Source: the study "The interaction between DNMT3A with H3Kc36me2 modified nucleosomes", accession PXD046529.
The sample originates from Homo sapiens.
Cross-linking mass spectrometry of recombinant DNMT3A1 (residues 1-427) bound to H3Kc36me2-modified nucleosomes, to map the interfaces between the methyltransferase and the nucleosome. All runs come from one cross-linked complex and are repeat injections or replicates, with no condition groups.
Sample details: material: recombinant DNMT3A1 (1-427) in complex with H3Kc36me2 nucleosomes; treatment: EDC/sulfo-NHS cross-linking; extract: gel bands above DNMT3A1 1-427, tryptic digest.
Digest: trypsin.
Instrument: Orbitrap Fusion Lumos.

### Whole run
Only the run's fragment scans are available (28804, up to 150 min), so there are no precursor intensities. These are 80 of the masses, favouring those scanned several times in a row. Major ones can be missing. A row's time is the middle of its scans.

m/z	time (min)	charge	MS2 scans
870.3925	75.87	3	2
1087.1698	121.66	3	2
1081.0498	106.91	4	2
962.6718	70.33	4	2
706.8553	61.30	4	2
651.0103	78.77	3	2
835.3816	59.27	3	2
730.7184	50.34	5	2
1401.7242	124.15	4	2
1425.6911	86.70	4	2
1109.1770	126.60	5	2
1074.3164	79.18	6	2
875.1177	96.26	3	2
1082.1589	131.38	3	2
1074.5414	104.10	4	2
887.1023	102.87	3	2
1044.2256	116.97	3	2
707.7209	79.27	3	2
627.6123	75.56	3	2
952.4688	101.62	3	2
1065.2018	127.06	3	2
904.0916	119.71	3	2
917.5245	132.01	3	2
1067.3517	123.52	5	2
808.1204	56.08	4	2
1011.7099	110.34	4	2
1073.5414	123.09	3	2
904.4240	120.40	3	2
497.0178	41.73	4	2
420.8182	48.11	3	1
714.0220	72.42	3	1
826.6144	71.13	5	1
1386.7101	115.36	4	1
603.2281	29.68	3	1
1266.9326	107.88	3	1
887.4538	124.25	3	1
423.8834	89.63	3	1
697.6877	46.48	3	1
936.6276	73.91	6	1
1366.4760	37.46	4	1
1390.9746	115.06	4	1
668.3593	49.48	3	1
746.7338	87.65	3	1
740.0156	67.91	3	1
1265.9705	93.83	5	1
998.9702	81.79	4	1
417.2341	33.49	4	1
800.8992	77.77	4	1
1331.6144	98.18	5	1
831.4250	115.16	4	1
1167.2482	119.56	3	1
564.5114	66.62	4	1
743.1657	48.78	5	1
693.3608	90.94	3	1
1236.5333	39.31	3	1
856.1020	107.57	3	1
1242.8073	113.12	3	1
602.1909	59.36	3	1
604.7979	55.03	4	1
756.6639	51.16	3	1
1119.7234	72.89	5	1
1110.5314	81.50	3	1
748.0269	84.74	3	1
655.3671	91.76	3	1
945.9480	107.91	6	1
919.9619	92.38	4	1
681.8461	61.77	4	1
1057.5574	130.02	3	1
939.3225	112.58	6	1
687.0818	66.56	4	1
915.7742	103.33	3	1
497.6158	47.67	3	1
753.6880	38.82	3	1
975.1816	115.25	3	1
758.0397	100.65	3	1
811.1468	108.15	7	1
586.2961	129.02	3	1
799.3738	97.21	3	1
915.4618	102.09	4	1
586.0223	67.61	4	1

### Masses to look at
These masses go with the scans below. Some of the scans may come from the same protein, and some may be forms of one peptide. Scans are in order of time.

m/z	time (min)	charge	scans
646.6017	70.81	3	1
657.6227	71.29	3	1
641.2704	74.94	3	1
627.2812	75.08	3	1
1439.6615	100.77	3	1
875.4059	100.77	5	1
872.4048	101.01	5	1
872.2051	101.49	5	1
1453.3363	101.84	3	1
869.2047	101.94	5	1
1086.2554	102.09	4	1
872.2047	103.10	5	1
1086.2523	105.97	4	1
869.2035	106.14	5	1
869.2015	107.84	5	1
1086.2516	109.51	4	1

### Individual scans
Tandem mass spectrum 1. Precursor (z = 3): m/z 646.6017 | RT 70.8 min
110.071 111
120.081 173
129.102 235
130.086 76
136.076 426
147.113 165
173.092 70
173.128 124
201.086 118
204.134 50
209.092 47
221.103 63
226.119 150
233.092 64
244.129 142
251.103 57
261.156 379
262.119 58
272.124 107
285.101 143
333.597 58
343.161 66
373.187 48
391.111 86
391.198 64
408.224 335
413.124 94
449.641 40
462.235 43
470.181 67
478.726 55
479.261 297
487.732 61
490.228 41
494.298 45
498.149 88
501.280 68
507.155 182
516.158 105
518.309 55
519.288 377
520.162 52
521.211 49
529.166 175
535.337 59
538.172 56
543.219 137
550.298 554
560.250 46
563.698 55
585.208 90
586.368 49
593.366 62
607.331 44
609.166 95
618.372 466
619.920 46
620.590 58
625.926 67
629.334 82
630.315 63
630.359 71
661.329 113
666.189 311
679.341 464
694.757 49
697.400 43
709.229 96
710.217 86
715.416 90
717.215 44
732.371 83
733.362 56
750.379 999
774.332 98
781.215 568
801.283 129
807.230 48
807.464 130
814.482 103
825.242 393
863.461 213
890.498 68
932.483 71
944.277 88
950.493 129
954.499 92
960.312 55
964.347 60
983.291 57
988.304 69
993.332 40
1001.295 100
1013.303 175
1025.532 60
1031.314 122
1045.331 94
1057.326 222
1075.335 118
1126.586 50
Likeliest peptide: HM(+15.99)NADTDYSIAEAAFNK and an aluminium ion in place of three protons (+23.958 Da), position not fixed by the fragments [strong]
From: Maltose/maltodextrin-binding periplasmic protein (malE, P0AEX9, Escherichia coli)
Interpreted peaks:
110.071: imm. H
120.081: imm. F
129.102: y1-18
130.086: y1-17
136.076: imm. Y
147.113: y1
173.092: int AE-28
201.086: int AE
221.103: b2-64
233.092: int YS-18
244.129: y2-17
251.103: int YS
261.156: y2
262.119: int FN
272.124: int AEA
285.101: b2
343.161: int AEAA
391.198: y3-17
408.224: y3
413.124: b7^2
462.235: y4-17
470.181: b4
479.261: y4
529.166: b9-18^2
538.172: b9^2
550.298: y5
609.166: b5
661.329: y6-18
679.341: y6
694.757: b12^2
710.217: b6
732.371: y7-18
750.379: y7
807.230: b7-18
825.242: b7
863.461: y8
932.483: y9-18
950.493: y9
960.312: a8
988.304: b8
1057.326: b9-18
1075.335: b9

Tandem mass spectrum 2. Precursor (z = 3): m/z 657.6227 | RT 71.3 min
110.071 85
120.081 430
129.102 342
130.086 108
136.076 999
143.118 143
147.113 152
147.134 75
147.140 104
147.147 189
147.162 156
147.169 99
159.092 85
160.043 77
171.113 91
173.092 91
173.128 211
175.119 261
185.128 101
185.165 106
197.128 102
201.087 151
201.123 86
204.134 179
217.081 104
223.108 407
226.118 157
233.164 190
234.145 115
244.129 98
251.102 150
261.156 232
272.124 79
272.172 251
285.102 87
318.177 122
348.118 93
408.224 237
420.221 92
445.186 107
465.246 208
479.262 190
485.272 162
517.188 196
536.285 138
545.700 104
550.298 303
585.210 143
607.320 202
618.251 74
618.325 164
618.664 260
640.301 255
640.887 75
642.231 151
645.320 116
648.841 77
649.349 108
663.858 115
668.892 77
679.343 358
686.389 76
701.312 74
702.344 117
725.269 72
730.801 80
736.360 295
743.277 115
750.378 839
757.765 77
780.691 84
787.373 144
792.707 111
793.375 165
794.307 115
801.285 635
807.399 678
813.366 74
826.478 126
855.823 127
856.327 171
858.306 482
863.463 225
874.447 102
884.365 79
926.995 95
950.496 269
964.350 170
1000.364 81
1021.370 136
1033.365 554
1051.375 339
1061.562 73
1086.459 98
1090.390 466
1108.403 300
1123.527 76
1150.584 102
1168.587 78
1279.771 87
Compared with scan 1, the neutral mass is about 33.06 Da heavier. Shared peaks include that scan's y2, y3, y4, y5, y6, y7, y8 and y9. Moved by the same mass: scan 1's b5 to 642.231, b6 to 743.277, b7 to 858.306, b8 to 1021.370, b9 to 1108.403.
Likeliest peptide: HM(+15.99)NAD(+57.02)TDYSIAEAAFNK [weak] or (+57.02)-HM(+15.99)NADTDYSIAEAAFNK [very weak]
Too few site-determining ions to place the modification firmly.
From: Maltose/maltodextrin-binding periplasmic protein (malE, P0AEX9, Escherichia coli), if the peptide is right
Interpreted peaks under the best match:
110.071: imm. H
120.081: imm. F
129.102: y1-18
130.086: y1-17
136.076: imm. Y
147.113: y1
244.129: y2-17
261.156: y2
272.124: int AEA
285.102: b2
408.224: y3
479.262: y4
545.700: b9-18^2
550.298: y5
642.231: b5
679.343: y6
725.269: b6-18
743.277: b6
750.378: y7
794.307: b7-64
858.306: b7
863.463: y8
950.496: y9
1021.370: b8
1090.390: b9-18
1108.403: b9

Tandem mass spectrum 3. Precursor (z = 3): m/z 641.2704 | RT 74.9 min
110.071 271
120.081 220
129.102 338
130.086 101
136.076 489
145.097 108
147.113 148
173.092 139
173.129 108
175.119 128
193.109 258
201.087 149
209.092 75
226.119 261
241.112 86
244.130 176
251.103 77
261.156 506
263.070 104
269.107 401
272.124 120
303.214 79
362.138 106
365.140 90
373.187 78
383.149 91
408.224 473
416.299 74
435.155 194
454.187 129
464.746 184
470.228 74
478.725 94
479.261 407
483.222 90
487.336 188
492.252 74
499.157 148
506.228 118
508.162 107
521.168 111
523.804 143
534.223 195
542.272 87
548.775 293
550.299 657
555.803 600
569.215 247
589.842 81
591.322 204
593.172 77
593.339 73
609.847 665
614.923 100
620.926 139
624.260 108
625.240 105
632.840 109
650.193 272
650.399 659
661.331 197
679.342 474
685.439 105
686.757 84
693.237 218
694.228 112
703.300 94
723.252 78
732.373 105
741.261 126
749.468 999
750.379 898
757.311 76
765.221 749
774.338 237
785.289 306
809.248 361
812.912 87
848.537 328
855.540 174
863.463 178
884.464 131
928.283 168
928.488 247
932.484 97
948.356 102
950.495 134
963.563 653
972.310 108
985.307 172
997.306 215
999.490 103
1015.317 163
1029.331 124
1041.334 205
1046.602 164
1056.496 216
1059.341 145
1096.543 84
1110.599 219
Relative to scan 1, this peptide measures about 15.99 Da lighter. Shared peaks include that scan's y2, y3, y4, y5, y6, y7, y8 and y9. Shifted by that mass: that scan's b2 to 269.107, b4 to 454.187, b7 to 809.248, b8 to 972.310, b9 to 1059.341.
Likeliest peptide: HMNADTDYSIAEAAFNK, carrying an aluminium ion in place of three protons (+23.958 Da) at an undetermined site [strong]
From: Maltose/maltodextrin-binding periplasmic protein (malE, P0AEX9, Escherichia coli)
Interpreted peaks:
110.071: imm. H
120.081: imm. F
129.102: y1-18
130.086: y1-17
136.076: imm. Y
147.113: y1
241.112: a2
244.130: y2-17
261.156: y2
269.107: b2
272.124: int AEA
365.140: b3-18
383.149: b3
408.224: y3
454.187: b4
479.261: y4
521.168: b9-18^2
548.775: y10-17^2
550.299: y5
569.215: b5
661.331: y6-18
679.342: y6
686.757: b12^2
732.373: y7-18
750.379: y7
809.248: b7
863.463: y8
932.484: y9-18
950.495: y9
972.310: b8
1041.334: b9-18
1059.341: b9

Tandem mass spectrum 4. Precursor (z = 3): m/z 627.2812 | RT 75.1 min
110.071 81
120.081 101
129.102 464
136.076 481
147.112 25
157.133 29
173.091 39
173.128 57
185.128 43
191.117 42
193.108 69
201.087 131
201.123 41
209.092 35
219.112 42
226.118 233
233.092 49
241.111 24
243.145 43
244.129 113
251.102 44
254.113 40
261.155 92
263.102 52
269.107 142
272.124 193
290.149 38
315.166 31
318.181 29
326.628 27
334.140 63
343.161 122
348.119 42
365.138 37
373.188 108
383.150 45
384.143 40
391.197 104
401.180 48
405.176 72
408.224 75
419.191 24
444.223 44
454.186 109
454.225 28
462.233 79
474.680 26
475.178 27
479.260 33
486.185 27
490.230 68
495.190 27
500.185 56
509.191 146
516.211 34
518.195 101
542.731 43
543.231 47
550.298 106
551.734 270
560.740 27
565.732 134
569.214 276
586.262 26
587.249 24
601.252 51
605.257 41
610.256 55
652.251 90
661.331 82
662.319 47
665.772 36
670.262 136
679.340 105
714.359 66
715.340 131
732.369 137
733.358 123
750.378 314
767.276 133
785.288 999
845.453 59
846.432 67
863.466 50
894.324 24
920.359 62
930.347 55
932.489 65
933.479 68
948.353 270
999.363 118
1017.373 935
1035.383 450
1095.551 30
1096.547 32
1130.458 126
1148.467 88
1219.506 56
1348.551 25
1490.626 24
Likeliest peptide: no peptide assigned

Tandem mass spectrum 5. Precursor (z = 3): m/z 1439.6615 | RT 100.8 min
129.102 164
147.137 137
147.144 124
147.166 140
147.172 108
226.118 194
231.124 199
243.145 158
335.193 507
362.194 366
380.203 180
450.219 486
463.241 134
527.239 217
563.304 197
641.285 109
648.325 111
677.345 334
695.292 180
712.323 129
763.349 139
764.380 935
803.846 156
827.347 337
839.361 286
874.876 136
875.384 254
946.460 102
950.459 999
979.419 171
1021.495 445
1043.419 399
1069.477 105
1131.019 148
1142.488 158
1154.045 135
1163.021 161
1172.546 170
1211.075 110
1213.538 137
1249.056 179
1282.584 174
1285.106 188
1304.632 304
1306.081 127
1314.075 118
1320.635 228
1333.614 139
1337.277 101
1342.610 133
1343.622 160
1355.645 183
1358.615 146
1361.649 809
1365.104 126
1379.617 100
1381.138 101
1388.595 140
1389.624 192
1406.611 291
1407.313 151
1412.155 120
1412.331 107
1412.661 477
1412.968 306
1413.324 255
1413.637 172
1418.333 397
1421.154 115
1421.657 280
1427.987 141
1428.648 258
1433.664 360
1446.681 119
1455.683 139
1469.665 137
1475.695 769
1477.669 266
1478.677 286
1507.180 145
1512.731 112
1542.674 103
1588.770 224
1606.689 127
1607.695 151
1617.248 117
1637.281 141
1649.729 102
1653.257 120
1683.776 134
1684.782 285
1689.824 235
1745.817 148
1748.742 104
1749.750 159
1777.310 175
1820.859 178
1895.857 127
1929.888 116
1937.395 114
Likeliest peptide: NKHM(+15.99)NADTDYSIAEAAFNKGETAMTINGPWAWSNIDTSK as its M+1 isotope [weak] or NKHM(+15.99)NADTDYSIAEAAFN(+0.98)KGETAMTINGPWAWSNIDTSK [weak]
A deamidated peptide is hard to tell from a heavier isotope of the unmodified one.
From: Maltose/maltodextrin-binding periplasmic protein (malE, P0AEX9, Escherichia coli), if the peptide is right
Interpreted peaks under the best match:
129.102: y1-18
226.118: b2-17
243.145: b2
335.193: y3
362.194: b3-18
380.203: b3
450.219: y4
463.241: b4-64
527.239: b4
563.304: y5
641.285: b5
648.325: b6-64
677.345: y6
695.292: b6-17
712.323: b6
763.349: b7-64
764.380: y7
803.846: b14^2
827.347: b7
839.361: b15^2
874.876: b16^2
875.384: b16^2 M+1
946.460: y17^2
950.459: y8
979.419: b9-64
1021.495: y9
1043.419: b9
1069.477: b19^2
1142.488: b10-64
1154.045: y21^2
1211.075: y22^2
1304.632: y11
1314.075: b24^2
1342.610: b12-64
1343.622: y12-18
1355.645: y25^2
1358.615: y37^3
1361.649: y12
1388.595: b12-18
1406.611: b12
1412.155: b26-18^2
1412.661: b26-18^2 M+1
1413.637: b13-64
1421.154: b26^2
1421.657: b26^2 M+1
1433.664: precursor-17^3
1446.681: y27-18^2
1455.683: y27^2
1469.665: b27-17^2
1475.695: y13
1542.674: b14-64
1588.770: y14
1606.689: b14
1607.695: b14 M+1
1637.281: y30^2
1683.776: b31^2
1689.824: y15
1748.742: b16
1749.750: b16 M+1
1820.859: y16

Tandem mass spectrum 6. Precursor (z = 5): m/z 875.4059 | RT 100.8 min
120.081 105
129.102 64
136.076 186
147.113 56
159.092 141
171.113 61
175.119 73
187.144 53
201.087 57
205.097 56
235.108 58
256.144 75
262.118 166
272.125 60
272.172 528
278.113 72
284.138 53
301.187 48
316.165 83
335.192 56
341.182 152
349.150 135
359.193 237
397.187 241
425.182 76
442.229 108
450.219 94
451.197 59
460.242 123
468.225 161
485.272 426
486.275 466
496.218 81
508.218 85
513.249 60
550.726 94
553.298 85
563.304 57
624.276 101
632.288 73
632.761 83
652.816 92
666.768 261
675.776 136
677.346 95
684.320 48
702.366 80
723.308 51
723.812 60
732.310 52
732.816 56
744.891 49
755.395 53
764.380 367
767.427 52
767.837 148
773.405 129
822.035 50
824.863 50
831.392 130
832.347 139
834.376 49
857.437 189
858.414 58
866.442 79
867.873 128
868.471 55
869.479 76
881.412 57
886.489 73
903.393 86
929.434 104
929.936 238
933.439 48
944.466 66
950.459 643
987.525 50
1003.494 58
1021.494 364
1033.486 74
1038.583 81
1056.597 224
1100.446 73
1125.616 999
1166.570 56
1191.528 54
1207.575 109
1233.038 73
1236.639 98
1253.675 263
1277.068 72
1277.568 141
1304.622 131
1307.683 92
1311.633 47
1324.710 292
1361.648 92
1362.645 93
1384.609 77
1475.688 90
Likeliest peptide: NK(+57.02)HM(+15.99)NADTDYSIAEAAFNKGETAMTINGPWAWSNIDTSK [very weak] or NKH(+57.02)M(+15.99)NADTDYSIAEAAFNKGETAMTINGPWAWSNIDTSK [very weak] or NKHM(+15.99)NAD(+57.02)TDYSIAEAAFNKGETAMTINGPWAWSNIDTSK [very weak] or NKHM(+15.99)NADTD(+57.02)YSIAEAAFNKGETAMTINGPWAWSNIDTSK [very weak]
Too few site-determining ions to place the modification firmly.
From: Maltose/maltodextrin-binding periplasmic protein (malE, P0AEX9, Escherichia coli), if the peptide is right
Interpreted peaks under the best match:
120.081: imm. F
129.102: y1-18
136.076: imm. Y
147.113: y1
159.092: y3-18^2
272.125: int AEA
272.172: a2
335.192: y3
450.219: y4
550.726: b9^2
563.304: y5
652.816: y11^2
666.768: b11-18^2
675.776: b11^2
677.346: y6
723.308: b12-18^2
723.812: b12-18^2 M+1
732.310: b12^2
732.816: b12^2 M+1
764.380: y7
767.837: b13^2
832.347: b14^2
867.873: b15^2
903.393: b16^2
933.439: y8-17
950.459: y8
1003.494: y9-18
1021.494: y9
1100.446: b9
1207.575: y10
1233.038: b22-17^2
1277.068: b23^2
1277.568: b23^2 M+1
1304.622: y11
1361.648: y12
1362.645: y12 M+1
1384.609: b25-17^2
1475.688: y13

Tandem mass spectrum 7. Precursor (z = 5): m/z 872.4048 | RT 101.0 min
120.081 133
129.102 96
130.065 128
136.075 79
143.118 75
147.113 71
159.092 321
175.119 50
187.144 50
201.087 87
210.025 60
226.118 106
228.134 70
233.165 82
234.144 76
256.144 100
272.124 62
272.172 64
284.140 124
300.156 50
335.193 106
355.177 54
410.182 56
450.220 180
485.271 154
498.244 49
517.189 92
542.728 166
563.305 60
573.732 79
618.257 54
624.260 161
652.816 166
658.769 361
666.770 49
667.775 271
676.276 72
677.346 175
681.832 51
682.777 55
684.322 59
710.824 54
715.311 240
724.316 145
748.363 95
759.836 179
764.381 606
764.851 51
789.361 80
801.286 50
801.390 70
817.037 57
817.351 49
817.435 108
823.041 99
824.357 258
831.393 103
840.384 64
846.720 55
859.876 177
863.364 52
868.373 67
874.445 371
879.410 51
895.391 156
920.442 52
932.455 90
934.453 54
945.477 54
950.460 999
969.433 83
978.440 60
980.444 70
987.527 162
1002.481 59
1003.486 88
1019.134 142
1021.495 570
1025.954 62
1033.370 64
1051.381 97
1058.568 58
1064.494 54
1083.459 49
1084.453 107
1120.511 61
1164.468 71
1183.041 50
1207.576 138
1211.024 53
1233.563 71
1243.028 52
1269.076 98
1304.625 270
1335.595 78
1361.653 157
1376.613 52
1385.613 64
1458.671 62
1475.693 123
Likeliest peptide: no peptide assigned

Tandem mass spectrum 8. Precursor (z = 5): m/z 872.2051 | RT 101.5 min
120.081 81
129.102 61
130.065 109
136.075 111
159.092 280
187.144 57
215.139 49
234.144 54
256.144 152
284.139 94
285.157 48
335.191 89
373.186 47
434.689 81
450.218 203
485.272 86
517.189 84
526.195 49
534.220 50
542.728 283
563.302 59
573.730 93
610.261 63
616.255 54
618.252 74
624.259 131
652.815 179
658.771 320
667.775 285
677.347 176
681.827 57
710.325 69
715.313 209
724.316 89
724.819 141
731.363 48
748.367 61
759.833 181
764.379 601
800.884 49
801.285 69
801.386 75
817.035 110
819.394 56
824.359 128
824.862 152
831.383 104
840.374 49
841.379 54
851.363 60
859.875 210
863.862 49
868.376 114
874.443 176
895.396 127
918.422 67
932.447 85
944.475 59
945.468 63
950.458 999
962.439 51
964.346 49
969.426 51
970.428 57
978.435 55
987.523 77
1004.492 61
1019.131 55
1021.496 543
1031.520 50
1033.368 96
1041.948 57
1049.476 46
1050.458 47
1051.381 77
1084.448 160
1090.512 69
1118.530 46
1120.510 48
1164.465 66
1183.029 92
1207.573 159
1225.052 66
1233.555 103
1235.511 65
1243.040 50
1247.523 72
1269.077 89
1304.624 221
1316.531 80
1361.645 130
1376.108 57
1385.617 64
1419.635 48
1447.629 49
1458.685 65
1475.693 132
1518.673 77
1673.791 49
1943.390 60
Likeliest peptide: NK(+57.02)HMNADTDYSIAEAAFNKGETAMTINGPWAWSNIDTSK [very weak] or (+57.02)-NKHMNADTDYSIAEAAFNKGETAMTINGPWAWSNIDTSK [very weak] or NKH(+57.02)MNADTDYSIAEAAFNKGETAMTINGPWAWSNIDTSK [very weak] or NKHM(+57.02)NADTDYSIAEAAFNKGETAMTINGPWAWSNIDTSK [very weak]
Too few site-determining ions to place the modification firmly.
From: Maltose/maltodextrin-binding periplasmic protein (malE, P0AEX9, Escherichia coli), if the peptide is right
Interpreted peaks under the best match:
120.081: imm. F
129.102: y1-18
136.075: imm. Y
159.092: y3-18^2
187.144: int TI-28
215.139: int TI
234.144: y2
256.144: int PW-28
284.139: int PW
285.157: int ING
335.191: y3
434.689: b7^2
450.218: y4
534.220: b9-17^2
542.728: b9^2
563.302: y5
624.259: b10^2
652.815: y11^2
658.771: b11-18^2
667.775: b11^2
677.347: y6
715.313: b12-18^2
724.316: b12^2
724.819: b12^2 M+1
759.833: b13^2
764.379: y7
824.359: b14^2
824.862: b14^2 M+1
840.374: a7
859.875: b15^2
868.376: b7
895.396: b16^2
932.447: y8-18
950.458: y8
969.426: b8
970.428: b8 M+1
1021.496: y9
1084.448: b9
1183.029: b21^2
1207.573: y10
1225.052: b22-17^2
1233.555: b22^2
1247.523: b10
1269.077: b23^2
1304.624: y11
1316.531: b11-18
1361.645: y12
1376.108: b25-18^2
1419.635: a12
1447.629: b12
1475.693: y13
1518.673: b13

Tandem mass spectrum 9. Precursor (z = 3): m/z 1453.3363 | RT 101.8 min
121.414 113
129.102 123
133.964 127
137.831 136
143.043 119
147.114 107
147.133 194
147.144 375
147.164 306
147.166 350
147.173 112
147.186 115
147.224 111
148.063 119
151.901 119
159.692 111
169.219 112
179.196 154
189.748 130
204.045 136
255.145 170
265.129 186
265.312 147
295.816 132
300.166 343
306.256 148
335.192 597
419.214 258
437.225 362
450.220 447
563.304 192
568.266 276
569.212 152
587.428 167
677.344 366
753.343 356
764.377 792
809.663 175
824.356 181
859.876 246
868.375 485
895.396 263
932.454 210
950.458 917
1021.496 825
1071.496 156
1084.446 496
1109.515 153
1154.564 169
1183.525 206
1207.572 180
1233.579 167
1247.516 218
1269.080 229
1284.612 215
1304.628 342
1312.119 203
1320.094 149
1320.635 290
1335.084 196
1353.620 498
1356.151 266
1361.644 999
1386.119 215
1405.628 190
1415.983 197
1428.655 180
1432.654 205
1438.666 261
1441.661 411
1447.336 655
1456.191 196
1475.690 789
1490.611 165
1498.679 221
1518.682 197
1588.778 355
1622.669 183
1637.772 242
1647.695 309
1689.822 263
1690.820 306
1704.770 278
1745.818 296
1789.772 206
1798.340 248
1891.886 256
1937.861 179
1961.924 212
Likeliest peptide: no confident match

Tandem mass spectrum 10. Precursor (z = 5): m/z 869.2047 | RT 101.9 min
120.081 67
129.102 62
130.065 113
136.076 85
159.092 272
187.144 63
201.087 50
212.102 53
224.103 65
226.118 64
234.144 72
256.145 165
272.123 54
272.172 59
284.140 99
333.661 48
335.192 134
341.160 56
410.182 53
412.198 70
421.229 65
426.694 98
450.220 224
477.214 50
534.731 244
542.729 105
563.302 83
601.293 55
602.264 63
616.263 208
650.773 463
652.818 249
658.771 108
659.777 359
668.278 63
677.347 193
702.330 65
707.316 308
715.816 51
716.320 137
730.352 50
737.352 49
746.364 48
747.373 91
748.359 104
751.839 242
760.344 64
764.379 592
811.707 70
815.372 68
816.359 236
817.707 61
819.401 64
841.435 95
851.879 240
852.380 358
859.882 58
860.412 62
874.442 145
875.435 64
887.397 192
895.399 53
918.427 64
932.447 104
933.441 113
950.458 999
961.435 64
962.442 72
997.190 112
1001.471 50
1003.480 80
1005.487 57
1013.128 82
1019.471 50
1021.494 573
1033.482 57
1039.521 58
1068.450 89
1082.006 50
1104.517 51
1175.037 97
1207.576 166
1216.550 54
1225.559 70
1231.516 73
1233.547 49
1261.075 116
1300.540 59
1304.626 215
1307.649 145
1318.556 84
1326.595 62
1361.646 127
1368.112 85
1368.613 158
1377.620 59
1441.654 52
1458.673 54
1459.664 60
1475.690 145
Likeliest peptide: not identified

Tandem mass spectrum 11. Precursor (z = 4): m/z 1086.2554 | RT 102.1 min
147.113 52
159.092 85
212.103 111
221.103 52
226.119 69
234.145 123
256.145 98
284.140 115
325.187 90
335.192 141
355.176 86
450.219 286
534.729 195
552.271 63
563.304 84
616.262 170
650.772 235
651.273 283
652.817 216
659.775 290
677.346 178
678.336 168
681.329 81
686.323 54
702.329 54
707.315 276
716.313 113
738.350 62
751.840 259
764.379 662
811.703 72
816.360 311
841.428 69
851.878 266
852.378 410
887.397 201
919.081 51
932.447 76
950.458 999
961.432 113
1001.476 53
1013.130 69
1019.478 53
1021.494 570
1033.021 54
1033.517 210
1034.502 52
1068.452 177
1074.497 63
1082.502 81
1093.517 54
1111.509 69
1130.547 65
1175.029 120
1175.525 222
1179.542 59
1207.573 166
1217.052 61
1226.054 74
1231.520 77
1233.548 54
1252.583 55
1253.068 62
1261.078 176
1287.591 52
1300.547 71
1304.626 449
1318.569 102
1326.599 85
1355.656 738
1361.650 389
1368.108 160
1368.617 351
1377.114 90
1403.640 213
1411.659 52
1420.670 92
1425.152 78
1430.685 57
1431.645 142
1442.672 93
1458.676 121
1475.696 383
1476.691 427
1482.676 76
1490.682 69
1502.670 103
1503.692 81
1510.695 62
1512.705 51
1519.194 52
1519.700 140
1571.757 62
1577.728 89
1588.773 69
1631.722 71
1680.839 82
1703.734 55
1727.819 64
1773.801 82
Likeliest peptide: not identified

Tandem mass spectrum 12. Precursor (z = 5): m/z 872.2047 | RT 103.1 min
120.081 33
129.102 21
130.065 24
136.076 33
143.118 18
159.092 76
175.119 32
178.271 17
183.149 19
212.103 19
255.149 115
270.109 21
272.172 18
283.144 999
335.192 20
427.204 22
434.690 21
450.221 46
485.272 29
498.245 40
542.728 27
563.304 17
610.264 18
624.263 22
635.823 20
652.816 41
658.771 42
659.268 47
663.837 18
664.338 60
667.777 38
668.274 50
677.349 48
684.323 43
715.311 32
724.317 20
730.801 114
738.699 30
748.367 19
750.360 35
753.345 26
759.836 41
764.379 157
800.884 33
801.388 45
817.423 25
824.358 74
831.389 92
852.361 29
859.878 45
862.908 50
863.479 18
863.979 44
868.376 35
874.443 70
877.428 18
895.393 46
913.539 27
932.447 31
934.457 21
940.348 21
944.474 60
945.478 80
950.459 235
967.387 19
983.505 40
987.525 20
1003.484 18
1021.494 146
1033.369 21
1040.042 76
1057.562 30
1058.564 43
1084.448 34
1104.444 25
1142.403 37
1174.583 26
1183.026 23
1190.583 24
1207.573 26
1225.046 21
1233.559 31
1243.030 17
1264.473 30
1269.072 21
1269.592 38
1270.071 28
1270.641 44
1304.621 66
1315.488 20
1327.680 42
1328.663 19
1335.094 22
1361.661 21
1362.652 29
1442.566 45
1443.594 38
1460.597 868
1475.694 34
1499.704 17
Likeliest peptide: NK(+57.02)HMNADTDYSIAEAAFNKGETAMTINGPWAWSNIDTSK [weak] or NKH(+57.02)MNADTDYSIAEAAFNKGETAMTINGPWAWSNIDTSK [very weak] or (+57.02)-NKHMNADTDYSIAEAAFNKGETAMTINGPWAWSNIDTSK [very weak] or NKHM(+57.02)NADTDYSIAEAAFNKGETAMTINGPWAWSNIDTSK [very weak]
Too few site-determining ions to place the modification firmly.
From: Maltose/maltodextrin-binding periplasmic protein (malE, P0AEX9, Escherichia coli), if the peptide is right
Interpreted peaks under the best match:
120.081: imm. F
129.102: y1-18
136.076: imm. Y
159.092: y3-18^2
272.172: a2
283.144: b2-17
335.192: y3
434.690: b7^2
450.221: y4
542.728: b9^2
563.304: y5
624.263: b10^2
652.816: y11^2
658.771: b11-18^2
659.268: b11-17^2
667.777: b11^2
668.274: b11^2 M+1
677.349: y6
715.311: b12-18^2
724.317: b12^2
753.345: b6
759.836: b13^2
764.379: y7
824.358: b14^2
859.878: b15^2
868.376: b7
895.393: b16^2
932.447: y8-18
950.459: y8
1003.484: y9-18
1021.494: y9
1084.448: b9
1183.026: b21^2
1207.573: y10
1225.046: b22-17^2
1233.559: b22^2
1269.072: b23^2
1304.621: y11
1361.661: y12
1475.694: y13

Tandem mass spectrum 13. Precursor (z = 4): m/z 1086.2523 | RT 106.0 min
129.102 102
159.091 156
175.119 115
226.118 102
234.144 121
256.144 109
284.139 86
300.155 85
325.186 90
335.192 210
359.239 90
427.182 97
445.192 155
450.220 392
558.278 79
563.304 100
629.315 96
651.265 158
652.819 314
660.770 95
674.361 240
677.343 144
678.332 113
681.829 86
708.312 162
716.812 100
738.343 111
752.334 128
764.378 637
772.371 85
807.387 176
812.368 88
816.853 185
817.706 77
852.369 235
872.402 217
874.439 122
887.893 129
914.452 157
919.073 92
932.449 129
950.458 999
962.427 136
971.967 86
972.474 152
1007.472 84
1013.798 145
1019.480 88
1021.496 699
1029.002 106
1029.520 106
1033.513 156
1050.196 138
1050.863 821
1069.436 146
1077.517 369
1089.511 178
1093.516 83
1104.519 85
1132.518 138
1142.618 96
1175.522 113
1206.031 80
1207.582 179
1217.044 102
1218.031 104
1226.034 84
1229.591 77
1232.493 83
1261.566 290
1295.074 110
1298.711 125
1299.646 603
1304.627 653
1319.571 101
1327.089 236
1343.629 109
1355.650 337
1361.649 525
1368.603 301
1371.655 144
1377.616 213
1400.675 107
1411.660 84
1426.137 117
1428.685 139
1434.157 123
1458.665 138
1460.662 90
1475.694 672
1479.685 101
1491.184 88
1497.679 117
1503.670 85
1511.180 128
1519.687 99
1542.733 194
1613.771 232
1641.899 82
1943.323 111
Likeliest peptide: no reliable match

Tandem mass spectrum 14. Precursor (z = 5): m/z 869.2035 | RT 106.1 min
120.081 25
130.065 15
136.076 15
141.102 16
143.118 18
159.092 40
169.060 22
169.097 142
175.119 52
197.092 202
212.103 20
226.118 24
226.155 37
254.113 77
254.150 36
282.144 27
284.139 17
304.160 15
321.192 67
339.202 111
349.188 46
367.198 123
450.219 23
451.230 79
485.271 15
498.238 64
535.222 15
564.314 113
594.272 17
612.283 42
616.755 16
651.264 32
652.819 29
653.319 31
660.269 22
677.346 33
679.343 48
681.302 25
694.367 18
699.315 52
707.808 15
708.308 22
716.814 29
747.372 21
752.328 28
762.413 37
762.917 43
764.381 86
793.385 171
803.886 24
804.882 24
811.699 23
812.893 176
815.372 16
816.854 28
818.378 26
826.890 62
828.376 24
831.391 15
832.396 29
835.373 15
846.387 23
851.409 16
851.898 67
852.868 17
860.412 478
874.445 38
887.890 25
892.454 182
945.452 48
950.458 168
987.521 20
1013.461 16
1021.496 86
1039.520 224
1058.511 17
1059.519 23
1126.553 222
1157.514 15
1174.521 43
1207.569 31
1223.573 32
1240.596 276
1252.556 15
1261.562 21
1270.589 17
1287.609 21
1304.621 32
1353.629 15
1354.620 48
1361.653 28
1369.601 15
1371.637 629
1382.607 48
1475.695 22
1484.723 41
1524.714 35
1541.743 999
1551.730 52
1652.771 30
Likeliest peptide: not identified

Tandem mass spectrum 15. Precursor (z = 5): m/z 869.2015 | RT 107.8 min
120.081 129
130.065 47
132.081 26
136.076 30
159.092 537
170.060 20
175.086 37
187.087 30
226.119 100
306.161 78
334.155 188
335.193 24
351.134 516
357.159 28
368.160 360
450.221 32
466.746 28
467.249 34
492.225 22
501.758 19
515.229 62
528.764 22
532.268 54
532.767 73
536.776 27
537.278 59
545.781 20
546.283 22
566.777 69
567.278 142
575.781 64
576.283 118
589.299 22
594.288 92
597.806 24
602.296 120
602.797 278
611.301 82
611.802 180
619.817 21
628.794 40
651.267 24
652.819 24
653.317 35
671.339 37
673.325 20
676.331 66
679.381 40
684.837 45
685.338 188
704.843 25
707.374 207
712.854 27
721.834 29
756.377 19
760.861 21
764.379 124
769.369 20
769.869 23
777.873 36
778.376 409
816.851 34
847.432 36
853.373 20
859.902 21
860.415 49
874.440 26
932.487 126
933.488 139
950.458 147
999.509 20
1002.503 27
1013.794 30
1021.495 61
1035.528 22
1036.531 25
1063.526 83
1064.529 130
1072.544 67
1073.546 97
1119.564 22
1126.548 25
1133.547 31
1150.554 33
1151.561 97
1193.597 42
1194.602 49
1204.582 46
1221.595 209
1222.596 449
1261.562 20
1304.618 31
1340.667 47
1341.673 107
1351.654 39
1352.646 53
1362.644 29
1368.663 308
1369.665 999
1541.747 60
Likeliest peptide: no reliable match

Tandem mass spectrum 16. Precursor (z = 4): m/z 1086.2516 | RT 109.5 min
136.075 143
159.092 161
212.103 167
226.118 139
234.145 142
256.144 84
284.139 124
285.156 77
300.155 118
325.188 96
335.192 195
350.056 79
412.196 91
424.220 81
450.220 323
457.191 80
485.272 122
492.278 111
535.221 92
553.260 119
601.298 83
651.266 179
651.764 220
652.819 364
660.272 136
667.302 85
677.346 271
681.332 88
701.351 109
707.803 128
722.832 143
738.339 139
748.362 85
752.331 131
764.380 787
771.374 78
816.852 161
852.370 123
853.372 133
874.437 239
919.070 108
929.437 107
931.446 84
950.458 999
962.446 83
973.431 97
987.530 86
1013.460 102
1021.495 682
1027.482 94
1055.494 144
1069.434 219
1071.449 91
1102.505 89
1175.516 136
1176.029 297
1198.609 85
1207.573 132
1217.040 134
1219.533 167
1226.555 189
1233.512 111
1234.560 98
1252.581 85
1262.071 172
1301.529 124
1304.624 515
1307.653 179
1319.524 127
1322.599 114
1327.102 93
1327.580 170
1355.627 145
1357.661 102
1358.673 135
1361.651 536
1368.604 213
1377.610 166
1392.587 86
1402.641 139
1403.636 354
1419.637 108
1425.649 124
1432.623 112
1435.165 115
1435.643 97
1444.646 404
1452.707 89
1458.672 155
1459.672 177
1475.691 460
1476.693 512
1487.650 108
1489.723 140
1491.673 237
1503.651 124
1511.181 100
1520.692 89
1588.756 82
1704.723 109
Likeliest peptide: NK(+42.01)HMNADTDYSIAEAAFNKGETAMTINGPWAWSNIDTSK [strong]
From: Maltose/maltodextrin-binding periplasmic protein (malE, P0AEX9, Escherichia coli)
Interpreted peaks:
136.075: imm. Y
159.092: y3-18^2
234.145: y2
256.144: int PW-28
284.139: int PW
285.156: b2
335.192: y3
412.196: int GPWA
450.220: y4
535.221: b9^2
553.260: b4
651.266: b11-18^2
651.764: b11-17^2
652.819: y11^2
660.272: b11^2
667.302: b5
677.346: y6
681.332: y12^2
707.803: b12-18^2
738.339: b6
752.331: b13^2
764.380: y7
816.852: b14^2
852.370: b15^2
853.372: b7
950.458: y8
1013.460: b28^3
1021.495: y9
1069.434: b9
1102.505: b20-17^2
1175.516: b21^2
1207.573: y10
1217.040: b22-18^2
1301.529: b11-18
1304.624: y11
1319.524: b11
1327.102: b24^2
1361.651: y12
1368.604: b25-18^2
1377.610: b25^2
1425.649: b26-17^2
1432.623: b12
1458.672: y13-17
1459.672: y13-17 M+1
1475.691: y13
1476.693: y13 M+1
1503.651: b13
1511.181: b28-17^2
1588.756: y14

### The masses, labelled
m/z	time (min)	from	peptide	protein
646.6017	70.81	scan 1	HM(+15.99)NADTDYSIAEAAFNK with an aluminium ion in place of three protons (+23.958 Da); the site is not settled	malE
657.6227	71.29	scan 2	HM(+15.99)NAD(+57.02)TDYSIAEAAFNK (uncertain)	malE, if the peptide is right
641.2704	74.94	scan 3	HMNADTDYSIAEAAFNK with an aluminium ion in place of three protons (+23.958 Da) (unlocalised)	malE
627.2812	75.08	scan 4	not assigned	-
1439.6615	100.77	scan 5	NKHM(+15.99)NADTDYSIAEAAFNKGETAMTINGPWAWSNIDTSK as its M+1 isotope (only a guess)	malE, if the peptide is right
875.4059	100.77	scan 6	NK(+57.02)HM(+15.99)NADTDYSIAEAAFNKGETAMTINGPWAWSNIDTSK (only a guess)	malE, if the peptide is right
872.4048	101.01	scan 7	not assigned	-
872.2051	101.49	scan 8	NK(+57.02)HMNADTDYSIAEAAFNKGETAMTINGPWAWSNIDTSK (only a guess)	malE, if the peptide is right
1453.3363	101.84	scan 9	not assigned	-
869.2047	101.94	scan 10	not assigned	-
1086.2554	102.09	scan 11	not assigned	-
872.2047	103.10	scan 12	NK(+57.02)HMNADTDYSIAEAAFNKGETAMTINGPWAWSNIDTSK (only a guess)	malE, if the peptide is right
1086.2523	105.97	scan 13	not assigned	-
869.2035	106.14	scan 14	not assigned	-
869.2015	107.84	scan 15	not assigned	-
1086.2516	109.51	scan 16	NK(+42.01)HMNADTDYSIAEAAFNKGETAMTINGPWAWSNIDTSK	malE

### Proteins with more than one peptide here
- Scans 1, 3 and 16: 2 peptides of Maltose/maltodextrin-binding periplasmic protein (malE, P0AEX9, Escherichia coli). These scans cover residues 227-265 of its 396 residues. Scans 2, 5, 6, 8 and 12 may belong here too.